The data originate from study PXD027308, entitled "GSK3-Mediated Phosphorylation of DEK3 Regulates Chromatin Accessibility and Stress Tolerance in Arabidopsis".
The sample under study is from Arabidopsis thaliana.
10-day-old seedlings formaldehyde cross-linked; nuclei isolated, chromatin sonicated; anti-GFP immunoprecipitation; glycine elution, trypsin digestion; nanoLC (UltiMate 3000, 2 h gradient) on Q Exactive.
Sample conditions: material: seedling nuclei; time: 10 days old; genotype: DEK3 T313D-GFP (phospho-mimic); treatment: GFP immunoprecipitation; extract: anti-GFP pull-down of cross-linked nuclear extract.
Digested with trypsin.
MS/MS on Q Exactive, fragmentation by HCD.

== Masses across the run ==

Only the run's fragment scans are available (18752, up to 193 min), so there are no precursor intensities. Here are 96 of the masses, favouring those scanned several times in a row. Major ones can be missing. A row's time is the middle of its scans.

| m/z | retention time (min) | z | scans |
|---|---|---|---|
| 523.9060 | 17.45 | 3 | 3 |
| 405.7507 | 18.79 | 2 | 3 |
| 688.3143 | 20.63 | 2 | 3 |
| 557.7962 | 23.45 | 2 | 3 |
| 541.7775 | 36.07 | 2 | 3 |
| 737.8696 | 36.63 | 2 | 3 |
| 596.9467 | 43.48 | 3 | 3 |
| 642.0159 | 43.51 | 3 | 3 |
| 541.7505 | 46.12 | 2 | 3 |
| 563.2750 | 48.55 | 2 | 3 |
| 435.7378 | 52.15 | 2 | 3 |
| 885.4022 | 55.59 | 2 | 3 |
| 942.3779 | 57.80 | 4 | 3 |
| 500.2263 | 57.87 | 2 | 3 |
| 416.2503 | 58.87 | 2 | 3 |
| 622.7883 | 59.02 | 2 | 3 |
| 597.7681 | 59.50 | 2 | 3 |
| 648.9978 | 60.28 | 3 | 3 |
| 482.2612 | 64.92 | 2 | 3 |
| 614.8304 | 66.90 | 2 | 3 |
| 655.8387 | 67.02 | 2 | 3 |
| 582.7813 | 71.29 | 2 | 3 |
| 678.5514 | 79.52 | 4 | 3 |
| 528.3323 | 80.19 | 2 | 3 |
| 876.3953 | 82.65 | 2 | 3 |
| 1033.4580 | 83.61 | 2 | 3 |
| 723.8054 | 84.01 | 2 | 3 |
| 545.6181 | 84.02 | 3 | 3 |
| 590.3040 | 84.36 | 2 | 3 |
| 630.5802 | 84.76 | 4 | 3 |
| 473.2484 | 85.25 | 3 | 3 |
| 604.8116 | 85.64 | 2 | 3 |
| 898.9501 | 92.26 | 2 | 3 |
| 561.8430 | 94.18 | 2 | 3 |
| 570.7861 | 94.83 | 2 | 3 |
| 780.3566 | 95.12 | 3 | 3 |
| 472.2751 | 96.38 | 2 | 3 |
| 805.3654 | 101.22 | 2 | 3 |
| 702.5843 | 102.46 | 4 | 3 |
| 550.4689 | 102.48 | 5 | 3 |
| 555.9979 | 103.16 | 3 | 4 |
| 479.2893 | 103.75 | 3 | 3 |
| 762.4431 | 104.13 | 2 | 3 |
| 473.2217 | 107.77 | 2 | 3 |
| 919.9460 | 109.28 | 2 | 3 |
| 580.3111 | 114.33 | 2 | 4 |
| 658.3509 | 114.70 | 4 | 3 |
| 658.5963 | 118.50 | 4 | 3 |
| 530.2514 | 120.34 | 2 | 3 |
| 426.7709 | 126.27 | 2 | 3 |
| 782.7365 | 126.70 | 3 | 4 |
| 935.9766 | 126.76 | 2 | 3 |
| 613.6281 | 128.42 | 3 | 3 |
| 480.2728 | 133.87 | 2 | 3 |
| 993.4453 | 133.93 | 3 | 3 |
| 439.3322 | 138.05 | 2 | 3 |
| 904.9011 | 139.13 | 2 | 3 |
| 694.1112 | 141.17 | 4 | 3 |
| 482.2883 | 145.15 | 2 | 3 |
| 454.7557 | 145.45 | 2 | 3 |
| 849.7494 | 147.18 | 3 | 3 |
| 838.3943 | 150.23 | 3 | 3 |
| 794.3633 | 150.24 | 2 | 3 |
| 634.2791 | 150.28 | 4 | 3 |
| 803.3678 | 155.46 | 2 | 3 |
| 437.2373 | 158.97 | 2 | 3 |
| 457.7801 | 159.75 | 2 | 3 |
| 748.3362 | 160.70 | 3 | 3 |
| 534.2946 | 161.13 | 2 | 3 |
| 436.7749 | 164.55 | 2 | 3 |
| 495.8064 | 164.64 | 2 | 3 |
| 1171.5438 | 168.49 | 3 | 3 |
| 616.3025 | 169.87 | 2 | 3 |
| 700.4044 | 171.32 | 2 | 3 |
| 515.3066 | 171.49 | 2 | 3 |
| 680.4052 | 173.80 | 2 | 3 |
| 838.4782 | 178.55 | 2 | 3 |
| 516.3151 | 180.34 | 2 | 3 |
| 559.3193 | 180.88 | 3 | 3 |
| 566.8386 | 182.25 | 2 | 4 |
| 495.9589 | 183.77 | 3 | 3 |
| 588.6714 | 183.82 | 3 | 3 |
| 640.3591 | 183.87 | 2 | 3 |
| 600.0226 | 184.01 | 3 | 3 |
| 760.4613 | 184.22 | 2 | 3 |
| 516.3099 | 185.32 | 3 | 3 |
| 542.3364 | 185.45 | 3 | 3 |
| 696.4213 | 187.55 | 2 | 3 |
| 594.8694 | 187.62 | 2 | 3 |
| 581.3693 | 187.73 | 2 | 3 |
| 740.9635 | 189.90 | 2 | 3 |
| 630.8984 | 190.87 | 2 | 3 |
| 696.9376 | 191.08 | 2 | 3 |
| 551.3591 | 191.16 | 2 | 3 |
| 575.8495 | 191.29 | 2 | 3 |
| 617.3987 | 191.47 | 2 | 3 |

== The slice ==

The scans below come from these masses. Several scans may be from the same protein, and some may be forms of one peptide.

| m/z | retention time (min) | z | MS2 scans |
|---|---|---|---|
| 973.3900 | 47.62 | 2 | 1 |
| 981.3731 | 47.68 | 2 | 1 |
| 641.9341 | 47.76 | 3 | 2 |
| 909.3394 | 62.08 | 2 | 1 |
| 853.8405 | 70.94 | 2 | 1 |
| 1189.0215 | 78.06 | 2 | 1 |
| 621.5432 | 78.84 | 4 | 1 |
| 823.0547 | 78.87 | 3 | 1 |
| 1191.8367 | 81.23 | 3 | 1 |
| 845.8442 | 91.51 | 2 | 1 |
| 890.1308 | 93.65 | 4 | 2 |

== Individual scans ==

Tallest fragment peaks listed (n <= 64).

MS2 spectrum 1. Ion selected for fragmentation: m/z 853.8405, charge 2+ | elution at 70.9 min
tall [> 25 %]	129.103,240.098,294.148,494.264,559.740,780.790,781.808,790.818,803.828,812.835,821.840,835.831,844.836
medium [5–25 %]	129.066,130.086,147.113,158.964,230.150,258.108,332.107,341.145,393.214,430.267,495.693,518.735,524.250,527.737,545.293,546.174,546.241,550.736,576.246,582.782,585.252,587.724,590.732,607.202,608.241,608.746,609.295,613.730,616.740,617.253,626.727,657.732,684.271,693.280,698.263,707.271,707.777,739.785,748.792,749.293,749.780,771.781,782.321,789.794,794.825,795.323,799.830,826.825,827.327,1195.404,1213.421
Explained peaks:
147.113: y1
294.148: y2
393.214: y3
494.264: y4
609.295: y5
559.740: y10 2+
617.253: y11 2+
258.108: b2
1213.421: b11
129.103: y1-H2O
130.086: y1-NH3
230.150: y2-CH4SO
430.267: y4-CH4SO
545.293: y5-CH4SO
527.737: y10-CH4SO 2+
550.736: y10-H2O 2+
585.252: y11-CH4SO 2+
608.241: y11-H2O 2+
608.746: y11-NH3 2+
240.098: b2-H2O
341.145: b3-H2O
1195.404: b11-H2O
821.840: prec-CH4SO 2+
844.836: prec-H2O 2+
332.107: int. TDD
Best match: EQTDDGVSVEDTVM[Oxidation]K plus a calcium ion in place of two protons (+37.947 Da), site not determined 90%
From: DEK domain-containing chromatin-associated protein 3 (DEK3, Q9SUA1)

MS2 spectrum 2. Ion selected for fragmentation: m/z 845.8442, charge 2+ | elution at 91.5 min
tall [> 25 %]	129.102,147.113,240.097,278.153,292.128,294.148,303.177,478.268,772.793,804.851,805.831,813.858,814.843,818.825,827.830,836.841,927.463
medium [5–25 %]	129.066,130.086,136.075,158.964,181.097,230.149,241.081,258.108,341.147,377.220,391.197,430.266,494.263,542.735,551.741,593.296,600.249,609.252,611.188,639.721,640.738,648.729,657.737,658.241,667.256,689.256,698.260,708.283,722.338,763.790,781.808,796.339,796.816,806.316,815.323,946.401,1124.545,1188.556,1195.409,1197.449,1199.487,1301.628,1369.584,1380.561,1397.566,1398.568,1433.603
Compared with scan 1, the neutral mass is about 15.99 Da lighter. Recurring here: that scan's b2 and y1. Moved by the same mass, divided by the ion's charge: that scan's y2 to 278.153, y3 to 377.220, y4 to 478.268, y5 to 593.296, y10 2+ to 551.741.
Explained peaks:
147.113: y1
278.153: y2
377.220: y3
478.268: y4
593.296: y5
551.741: y10 2+
609.252: y11 2+
258.108: b2
129.102: y1-H2O
130.086: y1-NH3
542.735: y10-H2O 2+
1199.487: y11-H2O
600.249: y11-H2O 2+
708.283: y13-H2O 2+
240.097: b2-H2O
241.081: b2-NH3
341.147: b3-H2O
1195.409: b11-H2O
836.841: prec-H2O 2+
Best match: EQTDDGVSVEDTVMK plus a calcium ion in place of two protons (+37.947 Da), site not determined 90%
From: DEK domain-containing chromatin-associated protein 3 (DEK3, Q9SUA1)

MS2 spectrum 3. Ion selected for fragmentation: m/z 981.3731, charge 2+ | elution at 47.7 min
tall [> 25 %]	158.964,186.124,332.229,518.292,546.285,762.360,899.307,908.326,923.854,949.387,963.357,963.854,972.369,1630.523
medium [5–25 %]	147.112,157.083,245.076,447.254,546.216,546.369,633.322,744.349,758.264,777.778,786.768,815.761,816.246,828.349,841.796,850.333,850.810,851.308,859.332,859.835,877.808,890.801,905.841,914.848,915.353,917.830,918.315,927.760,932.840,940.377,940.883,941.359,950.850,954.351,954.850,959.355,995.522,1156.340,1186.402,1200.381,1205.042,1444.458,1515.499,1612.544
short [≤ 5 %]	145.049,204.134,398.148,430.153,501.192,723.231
Explained peaks:
147.112: y1
332.229: y3
447.254: y4
518.292: y5
633.322: y6
762.360: y7
915.353: y8
859.332: y16 2+
923.854: y17 2+
245.076: b2
430.153: b4
501.192: b5
1200.381: b11
1444.458: b13
1515.499: b14
1630.523: b15
908.326: b17 2+
744.349: y7-H2O
850.333: y16-H2O 2+
850.810: y16-NH3 2+
914.848: y17-H2O 2+
899.307: b17-H2O 2+
972.369: prec-H2O 2+
186.124: int. GK
851.308: y16-NH3 2+ isotope
859.835: y16 2+ isotope
Best match: DEGQAEATNMDEDADGKK with a calcium ion in place of two protons (+37.947 Da) (unlocalised) 90%
From: DEK domain-containing chromatin-associated protein 3 (DEK3, Q9SUA1)

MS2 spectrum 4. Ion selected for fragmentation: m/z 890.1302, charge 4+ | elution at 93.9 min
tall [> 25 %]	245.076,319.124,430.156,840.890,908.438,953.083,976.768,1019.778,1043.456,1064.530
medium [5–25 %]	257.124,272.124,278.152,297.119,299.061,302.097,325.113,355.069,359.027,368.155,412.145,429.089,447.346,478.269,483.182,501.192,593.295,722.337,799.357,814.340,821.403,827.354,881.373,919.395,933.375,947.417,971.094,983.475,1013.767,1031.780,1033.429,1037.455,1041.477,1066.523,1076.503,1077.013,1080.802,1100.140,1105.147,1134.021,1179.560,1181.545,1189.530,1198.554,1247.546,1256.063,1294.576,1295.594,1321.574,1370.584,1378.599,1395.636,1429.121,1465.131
Relative to scan 3, this peptide measures about 1595.76 Da heavier. The peaks in common include that scan's b2, b4 and b5.
Explained peaks:
278.152: y2
478.269: y4
593.295: y5
722.337: y6
821.403: y7
908.438: y8
1064.530: y10
1179.560: y11
1294.576: y12
1395.636: y13
983.475: y18 2+
1076.503: y20 2+
1134.021: y21 2+
1198.554: y22 2+
799.357: y22 3+
1256.063: y23 2+
1321.574: y24 2+
881.373: y24 3+
1378.599: y25 2+
919.395: y25 3+
1429.121: y26 2+
953.083: y26 3+
976.768: y27 3+
1019.778: y28 3+
1043.456: y29 3+
1105.147: y31 3+
245.076: b2
302.097: b3
430.156: b4
501.192: b5
1189.530: y22-H2O 2+
1247.546: y23-NH3 2+
412.145: b4-H2O
483.182: b5-H2O
257.124: int. GQA
272.124: int. AEA
1077.013: y20 2+ isotope
Best match: DEGQAEATNMDEDADGKKEQTDDGVSVEDTVMK 99%
From: DEK domain-containing chromatin-associated protein 3 (DEK3, Q9SUA1)

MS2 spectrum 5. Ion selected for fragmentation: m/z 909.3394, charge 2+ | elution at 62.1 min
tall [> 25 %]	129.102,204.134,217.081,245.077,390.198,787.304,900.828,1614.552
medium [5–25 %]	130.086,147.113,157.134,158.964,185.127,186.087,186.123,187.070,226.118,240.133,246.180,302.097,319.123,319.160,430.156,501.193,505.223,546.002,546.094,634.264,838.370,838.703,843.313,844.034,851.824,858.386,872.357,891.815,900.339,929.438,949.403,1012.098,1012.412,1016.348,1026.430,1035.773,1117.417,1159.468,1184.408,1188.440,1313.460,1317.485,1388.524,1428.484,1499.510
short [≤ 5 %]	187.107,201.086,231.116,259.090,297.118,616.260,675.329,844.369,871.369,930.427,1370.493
Against scan 4, the neutral mass is about 1739.83 Da lighter. The peaks in common include scan 4's b2, b3, b4 and b5.
Explained peaks:
147.113: y1
204.134: y2
319.160: y3
390.198: y4
505.223: y5
634.264: y6
1016.348: y9
1117.417: y10
1188.440: y11
1317.485: y12
1388.524: y13
787.304: y15 2+
851.824: y16 2+
245.077: b2
302.097: b3
430.156: b4
501.193: b5
1184.408: b11
1313.460: b12
1428.484: b13
1499.510: b14
1614.552: b15
129.102: y1-H2O
130.086: y1-NH3
186.123: y2-H2O
187.107: y2-NH3
616.260: y6-H2O
1370.493: y13-H2O
843.313: y16-NH3 2+
217.081: a2
900.339: prec-H2O 2+
900.828: prec-NH3 2+
186.087: int. GQ
187.070: int. EG
201.086: int. AE
Best match: DEGQAEATNMDEDADGK + a sodium ion in place of a proton (+21.982 Da) (site open) 90%
From: DEK domain-containing chromatin-associated protein 3 (DEK3, Q9SUA1)

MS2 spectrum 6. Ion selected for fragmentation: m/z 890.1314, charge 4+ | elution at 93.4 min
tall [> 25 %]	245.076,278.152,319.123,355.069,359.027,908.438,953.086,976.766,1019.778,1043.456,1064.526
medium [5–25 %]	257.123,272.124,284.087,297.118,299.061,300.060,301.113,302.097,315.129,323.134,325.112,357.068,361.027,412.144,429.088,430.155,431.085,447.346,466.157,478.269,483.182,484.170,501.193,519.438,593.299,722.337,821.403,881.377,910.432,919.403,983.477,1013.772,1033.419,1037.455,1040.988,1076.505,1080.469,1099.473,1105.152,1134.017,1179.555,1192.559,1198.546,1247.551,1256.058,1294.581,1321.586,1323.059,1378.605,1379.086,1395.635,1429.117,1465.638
The same precursor as scan 4. Recurring here: scan 4's y25 2+, y25 3+, y26 2+, y26 3+, y27 3+, y28 3+, y29 3+ and y31 3+.
Explained peaks:
278.152: y2
478.269: y4
593.299: y5
722.337: y6
821.403: y7
908.438: y8
1064.526: y10
1179.555: y11
1294.581: y12
1395.635: y13
983.477: y18 2+
1040.988: y19 2+
1076.505: y20 2+
1134.017: y21 2+
1198.546: y22 2+
1256.058: y23 2+
1321.586: y24 2+
881.377: y24 3+
1378.605: y25 2+
919.403: y25 3+
1429.117: y26 2+
953.086: y26 3+
976.766: y27 3+
1019.778: y28 3+
1043.456: y29 3+
1105.152: y31 3+
245.076: b2
302.097: b3
430.155: b4
501.193: b5
1247.551: y23-NH3 2+
284.087: b3-H2O
412.144: b4-H2O
483.182: b5-H2O
484.170: b5-NH3
257.123: int. GQA
272.124: int. AEA
297.118: int. EGQ-H2O
315.129: int. EGQ
Best match: DEGQAEATNMDEDADGKKEQTDDGVSVEDTVMK 99%
From: DEK domain-containing chromatin-associated protein 3 (DEK3, Q9SUA1)

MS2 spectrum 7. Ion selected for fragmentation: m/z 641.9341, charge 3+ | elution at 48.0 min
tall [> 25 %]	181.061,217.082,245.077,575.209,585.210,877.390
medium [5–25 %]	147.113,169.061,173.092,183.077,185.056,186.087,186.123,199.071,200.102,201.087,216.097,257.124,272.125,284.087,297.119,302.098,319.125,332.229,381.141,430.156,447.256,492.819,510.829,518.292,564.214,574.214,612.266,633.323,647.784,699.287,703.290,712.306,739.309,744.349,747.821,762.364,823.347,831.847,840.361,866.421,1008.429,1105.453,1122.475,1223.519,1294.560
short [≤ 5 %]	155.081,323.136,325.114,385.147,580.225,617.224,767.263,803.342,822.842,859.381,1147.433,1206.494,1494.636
Relative to scan 3, this peptide measures about 37.95 Da lighter. Shared peaks include scan 3's b2, b4, y1, y3, y4, y5, y6 and y7. Shifted by that mass, divided by the ion's charge: scan 3's y8 to 877.390, y16 2+ to 840.361.
Explained peaks:
147.113: y1
332.229: y3
447.256: y4
518.292: y5
633.323: y6
762.364: y7
877.390: y8
1008.429: y9
1122.475: y10
1223.519: y11
612.266: y11 2+
1294.560: y12
647.784: y12 2+
712.306: y13 2+
1494.636: y14
747.821: y14 2+
840.361: y16 2+
245.077: b2
302.098: b3
430.156: b4
744.349: y7-H2O
859.381: y8-H2O
1105.453: y10-NH3
1206.494: y11-NH3
739.309: y14-NH3 2+
803.342: y15-NH3 2+
831.847: y16-NH3 2+
284.087: b3-H2O
217.082: a2
155.081: int. AT-H2O
173.092: int. AT
183.077: int. AE-H2O
186.087: int. GQ
186.123: int. GK
200.102: int. QA
201.087: int. AE
216.097: int. TN
257.124: int. GQA
272.125: int. AEA
Best match: DEGQAEATNMDEDADGKK 99%
From: DEK domain-containing chromatin-associated protein 3 (DEK3, Q9SUA1)

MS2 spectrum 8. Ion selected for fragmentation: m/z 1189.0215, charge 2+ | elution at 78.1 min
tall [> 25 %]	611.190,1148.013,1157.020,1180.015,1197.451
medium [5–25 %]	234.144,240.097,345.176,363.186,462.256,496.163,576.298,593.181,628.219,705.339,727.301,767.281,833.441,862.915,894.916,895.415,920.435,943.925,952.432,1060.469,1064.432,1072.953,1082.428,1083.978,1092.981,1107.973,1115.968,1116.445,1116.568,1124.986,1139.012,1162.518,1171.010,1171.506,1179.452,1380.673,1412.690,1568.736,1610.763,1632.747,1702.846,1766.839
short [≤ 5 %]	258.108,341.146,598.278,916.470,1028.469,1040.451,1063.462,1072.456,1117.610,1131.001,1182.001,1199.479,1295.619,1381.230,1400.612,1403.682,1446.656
Explained peaks:
234.144: y2
363.186: y3
462.256: y4
576.298: y5
705.339: y6
833.441: y7
1295.619: y11
1610.763: y14
1766.839: y16
1060.469: y19 2+
258.108: b2
496.163: b4
611.190: b5
767.281: b7
1082.428: b10
1197.451: b11
1072.456: b19 2+
1115.968: b20 2+
345.176: y3-H2O
916.470: y8-CH4SO
1702.846: y16-CH4SO
1028.469: y19-CH4SO 2+
240.097: b2-H2O
341.146: b3-H2O
593.181: b5-H2O
1064.432: b10-H2O
1179.452: b11-H2O
1063.462: b19-H2O 2+
1157.020: prec-CH4SO 2+
1180.015: prec-H2O 2+
1072.953: b19 2+ isotope
Best match: EQTDDGVSVEDTVM[Oxidation]KENVESK and a sodium ion in place of a proton (+21.982 Da), position not fixed by the fragments 90%
From: DEK domain-containing chromatin-associated protein 3 (DEK3, Q9SUA1)

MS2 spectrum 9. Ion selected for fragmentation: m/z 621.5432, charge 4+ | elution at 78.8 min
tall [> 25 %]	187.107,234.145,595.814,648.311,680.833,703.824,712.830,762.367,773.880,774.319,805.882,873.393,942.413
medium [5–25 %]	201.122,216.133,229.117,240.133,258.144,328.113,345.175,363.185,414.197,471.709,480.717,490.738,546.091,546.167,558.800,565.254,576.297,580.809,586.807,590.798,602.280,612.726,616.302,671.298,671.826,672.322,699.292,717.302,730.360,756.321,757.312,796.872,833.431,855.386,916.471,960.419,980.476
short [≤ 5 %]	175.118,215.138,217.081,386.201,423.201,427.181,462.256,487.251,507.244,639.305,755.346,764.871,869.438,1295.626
Relative to scan 8, the neutral mass is about 106.12 Da heavier. Recurring here: that scan's y2, y3, y4, y5, y7 and y11. Moved by the same mass: scan 8's b4 to 602.280 (b5 here), b5 to 717.302 (b6 here), b7 to 873.393 (b8 here).
Explained peaks:
234.145: y2
363.185: y3
462.256: y4
576.297: y5
833.431: y7
980.476: y8
490.738: y8 2+
590.798: y10 2+
1295.626: y11
648.311: y11 2+
712.830: y12 2+
762.367: y13 2+
805.882: y14 2+
258.144: b2
386.201: b3
487.251: b4
602.280: b5
717.302: b6
774.319: b7
873.393: b8
960.419: b9
480.717: b9 2+
216.133: y2-H2O
345.175: y3-H2O
916.471: y8-CH4SO
558.800: y10-CH4SO 2+
639.305: y11-H2O 2+
680.833: y12-CH4SO 2+
703.824: y12-H2O 2+
773.880: y14-CH4SO 2+
796.872: y14-H2O 2+
240.133: b2-H2O
699.292: b6-H2O
756.321: b7-H2O
855.386: b8-H2O
942.413: b9-H2O
471.709: b9-H2O 2+
187.107: int. VS
201.122: int. TV
217.081: int. TD
229.117: int. VE
Best match: KEQTDDGVSVEDTVM[Oxidation]KENVESK 99%
From: DEK domain-containing chromatin-associated protein 3 (DEK3, Q9SUA1)

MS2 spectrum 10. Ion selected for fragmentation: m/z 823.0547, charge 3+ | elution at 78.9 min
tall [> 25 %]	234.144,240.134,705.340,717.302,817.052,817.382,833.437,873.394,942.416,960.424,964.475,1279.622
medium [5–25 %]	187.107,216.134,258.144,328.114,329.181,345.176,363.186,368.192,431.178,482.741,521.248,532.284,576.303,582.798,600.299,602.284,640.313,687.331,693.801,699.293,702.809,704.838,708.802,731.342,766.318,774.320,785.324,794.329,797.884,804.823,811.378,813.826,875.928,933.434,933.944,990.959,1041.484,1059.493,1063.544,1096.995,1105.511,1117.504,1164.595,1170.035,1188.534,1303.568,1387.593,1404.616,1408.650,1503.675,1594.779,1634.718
Against scan 9, this peptide measures about 16.00 Da lighter. The peaks in common include scan 9's b6, b7, b8, b9, y2, y3, y5 and y7. Moved by the same mass, divided by the ion's charge: scan 9's y8 to 964.475, y8 2+ to 482.741, y10 2+ to 582.798, y11 to 1279.622, y11 2+ to 640.313.
Explained peaks:
234.144: y2
363.186: y3
576.303: y5
705.340: y6
833.437: y7
964.475: y8
482.741: y8 2+
1063.544: y9
532.284: y9 2+
1164.595: y10
582.798: y10 2+
1279.622: y11
640.313: y11 2+
1408.650: y12
704.838: y12 2+
1594.779: y14
797.884: y14 2+
875.928: y16 2+
933.434: y17 2+
990.959: y18 2+
1041.484: y19 2+
1105.511: y20 2+
1170.035: y21 2+
258.144: b2
602.284: b5
717.302: b6
774.320: b7
873.394: b8
960.424: b9
1059.493: b10
1188.534: b11
1303.568: b12
1404.616: b13
702.809: b13 2+
1503.675: b14
1634.718: b15
1117.504: b20 2+
216.134: y2-H2O
345.176: y3-H2O
687.331: y6-H2O
1096.995: y20-NH3 2+
240.134: b2-H2O
368.192: b3-H2O
699.293: b6-H2O
942.416: b9-H2O
521.248: b10-H2O 2+
1387.593: b13-NH3
693.801: b13-H2O 2+
817.052: prec-H2O 3+
817.382: prec-NH3 3+
187.107: int. VS
431.178: int. SVED
933.944: y17 2+ isotope
Best match: KEQTDDGVSVEDTVMKENVESK 99%
From: DEK domain-containing chromatin-associated protein 3 (DEK3, Q9SUA1)

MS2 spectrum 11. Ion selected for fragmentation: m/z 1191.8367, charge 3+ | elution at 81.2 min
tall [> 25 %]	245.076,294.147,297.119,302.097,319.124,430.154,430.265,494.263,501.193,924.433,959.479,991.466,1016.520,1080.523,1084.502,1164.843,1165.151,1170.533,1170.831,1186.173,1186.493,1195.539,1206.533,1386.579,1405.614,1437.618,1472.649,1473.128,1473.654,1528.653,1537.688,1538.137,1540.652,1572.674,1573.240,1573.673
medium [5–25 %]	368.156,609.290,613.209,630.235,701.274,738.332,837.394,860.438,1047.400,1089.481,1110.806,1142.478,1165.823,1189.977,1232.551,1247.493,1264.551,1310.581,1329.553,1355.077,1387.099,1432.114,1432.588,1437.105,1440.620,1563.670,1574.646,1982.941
Against scan 6, the neutral mass is about 15.99 Da heavier. Shared peaks include scan 6's b2, b3, b4 and b5. Moved by the same mass: that scan's y2 to 294.147, y4 to 494.263, y5 to 609.290, y6 to 738.332, y7 to 837.394.
Explained peaks:
294.147: y2
494.263: y4
609.290: y5
738.332: y6
837.394: y7
924.433: y8
1080.523: y10
1195.539: y11
1310.581: y12
991.466: y18 2+
1084.502: y20 2+
1206.533: y22 2+
1329.553: y24 2+
1386.579: y25 2+
1437.105: y26 2+
1472.649: y27 2+
1572.674: y29 2+
245.076: b2
302.097: b3
430.154: b4
501.193: b5
630.235: b6
701.274: b7
1047.400: b10
1189.977: b22 2+
1247.493: b23 2+
430.265: y4-CH4SO
860.438: y8-CH4SO
1016.520: y10-CH4SO
1528.653: y28-NH3 2+
1563.670: y29-H2O 2+
613.209: b6-NH3
1186.173: prec-NH3 3+
1437.618: y26 2+ isotope
Best match: DEGQAEATNMDEDADGKKEQTDDGVSVEDTVM[Oxidation]K 99%
From: DEK domain-containing chromatin-associated protein 3 (DEK3, Q9SUA1)

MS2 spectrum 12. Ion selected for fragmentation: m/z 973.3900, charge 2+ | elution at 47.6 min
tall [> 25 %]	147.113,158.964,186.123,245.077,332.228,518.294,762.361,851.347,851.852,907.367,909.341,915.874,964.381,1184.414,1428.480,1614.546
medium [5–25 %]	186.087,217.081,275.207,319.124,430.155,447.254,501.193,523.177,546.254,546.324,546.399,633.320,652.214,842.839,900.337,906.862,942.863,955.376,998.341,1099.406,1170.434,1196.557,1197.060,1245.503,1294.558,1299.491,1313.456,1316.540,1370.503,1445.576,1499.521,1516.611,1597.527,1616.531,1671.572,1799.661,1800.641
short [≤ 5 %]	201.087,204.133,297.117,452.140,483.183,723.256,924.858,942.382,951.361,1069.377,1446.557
Compared with scan 7, the neutral mass is about 21.98 Da heavier. Shared peaks include scan 7's b4, y1, y3, y4, y5, y6, y7 and y12. Shifted by that mass, divided by the ion's charge: scan 7's y14 to 1516.611, y16 2+ to 851.347.
Explained peaks:
147.113: y1
275.207: y2
332.228: y3
447.254: y4
518.294: y5
633.320: y6
762.361: y7
1294.558: y12
1445.576: y13
1516.611: y14
851.347: y16 2+
915.874: y17 2+
245.077: b2
430.155: b4
501.193: b5
652.214: b6
723.256: b7
1069.377: b10
1184.414: b11
1313.456: b12
1428.480: b13
1499.521: b14
1614.546: b15
1671.572: b16
1799.661: b17
900.337: b17 2+
842.839: y16-NH3 2+
906.862: y17-H2O 2+
907.367: y17-NH3 2+
483.183: b5-H2O
1597.527: b15-NH3
217.081: a2
964.381: prec-H2O 2+
186.087: int. GQ
186.123: int. GK
851.852: y16 2+ isotope
Best match: DEGQAEATNMDEDADGKK plus a sodium ion in place of a proton (+21.982 Da), site not determined 90%
From: DEK domain-containing chromatin-associated protein 3 (DEK3, Q9SUA1)

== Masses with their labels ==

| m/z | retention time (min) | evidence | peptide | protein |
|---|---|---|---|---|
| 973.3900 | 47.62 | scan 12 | DEGQAEATNMDEDADGKK with a sodium ion in place of a proton (+21.982 Da) (unlocalised) | DEK3 |
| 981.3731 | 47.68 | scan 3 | DEGQAEATNMDEDADGKK + a calcium ion in place of two protons (+37.947 Da) (site open) | DEK3 |
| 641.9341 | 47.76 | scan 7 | DEGQAEATNMDEDADGKK | DEK3 |
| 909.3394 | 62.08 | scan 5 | DEGQAEATNMDEDADGK + a sodium ion in place of a proton (+21.982 Da) (site open) | DEK3 |
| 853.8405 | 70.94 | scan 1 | EQTDDGVSVEDTVM[Oxidation]K and a calcium ion in place of two protons (+37.947 Da), position not fixed by the fragments | DEK3 |
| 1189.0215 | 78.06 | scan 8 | EQTDDGVSVEDTVM[Oxidation]KENVESK with a sodium ion in place of a proton (+21.982 Da) (unlocalised) | DEK3 |
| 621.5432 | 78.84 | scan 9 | KEQTDDGVSVEDTVM[Oxidation]KENVESK | DEK3 |
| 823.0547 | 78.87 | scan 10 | KEQTDDGVSVEDTVMKENVESK | DEK3 |
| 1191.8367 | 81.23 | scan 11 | DEGQAEATNMDEDADGKKEQTDDGVSVEDTVM[Oxidation]K | DEK3 |
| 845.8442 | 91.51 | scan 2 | EQTDDGVSVEDTVMK plus a calcium ion in place of two protons (+37.947 Da), site not determined | DEK3 |
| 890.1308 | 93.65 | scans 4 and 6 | DEGQAEATNMDEDADGKKEQTDDGVSVEDTVMK | DEK3 |

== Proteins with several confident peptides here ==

- Scans 1, 2, 3, 4, 5, 6, 7, 8, 9, 10, 11 and 12: 6 peptides of DEK domain-containing chromatin-associated protein 3 (DEK3, Q9SUA1). These scans cover residues 95-133 of its 763 residues.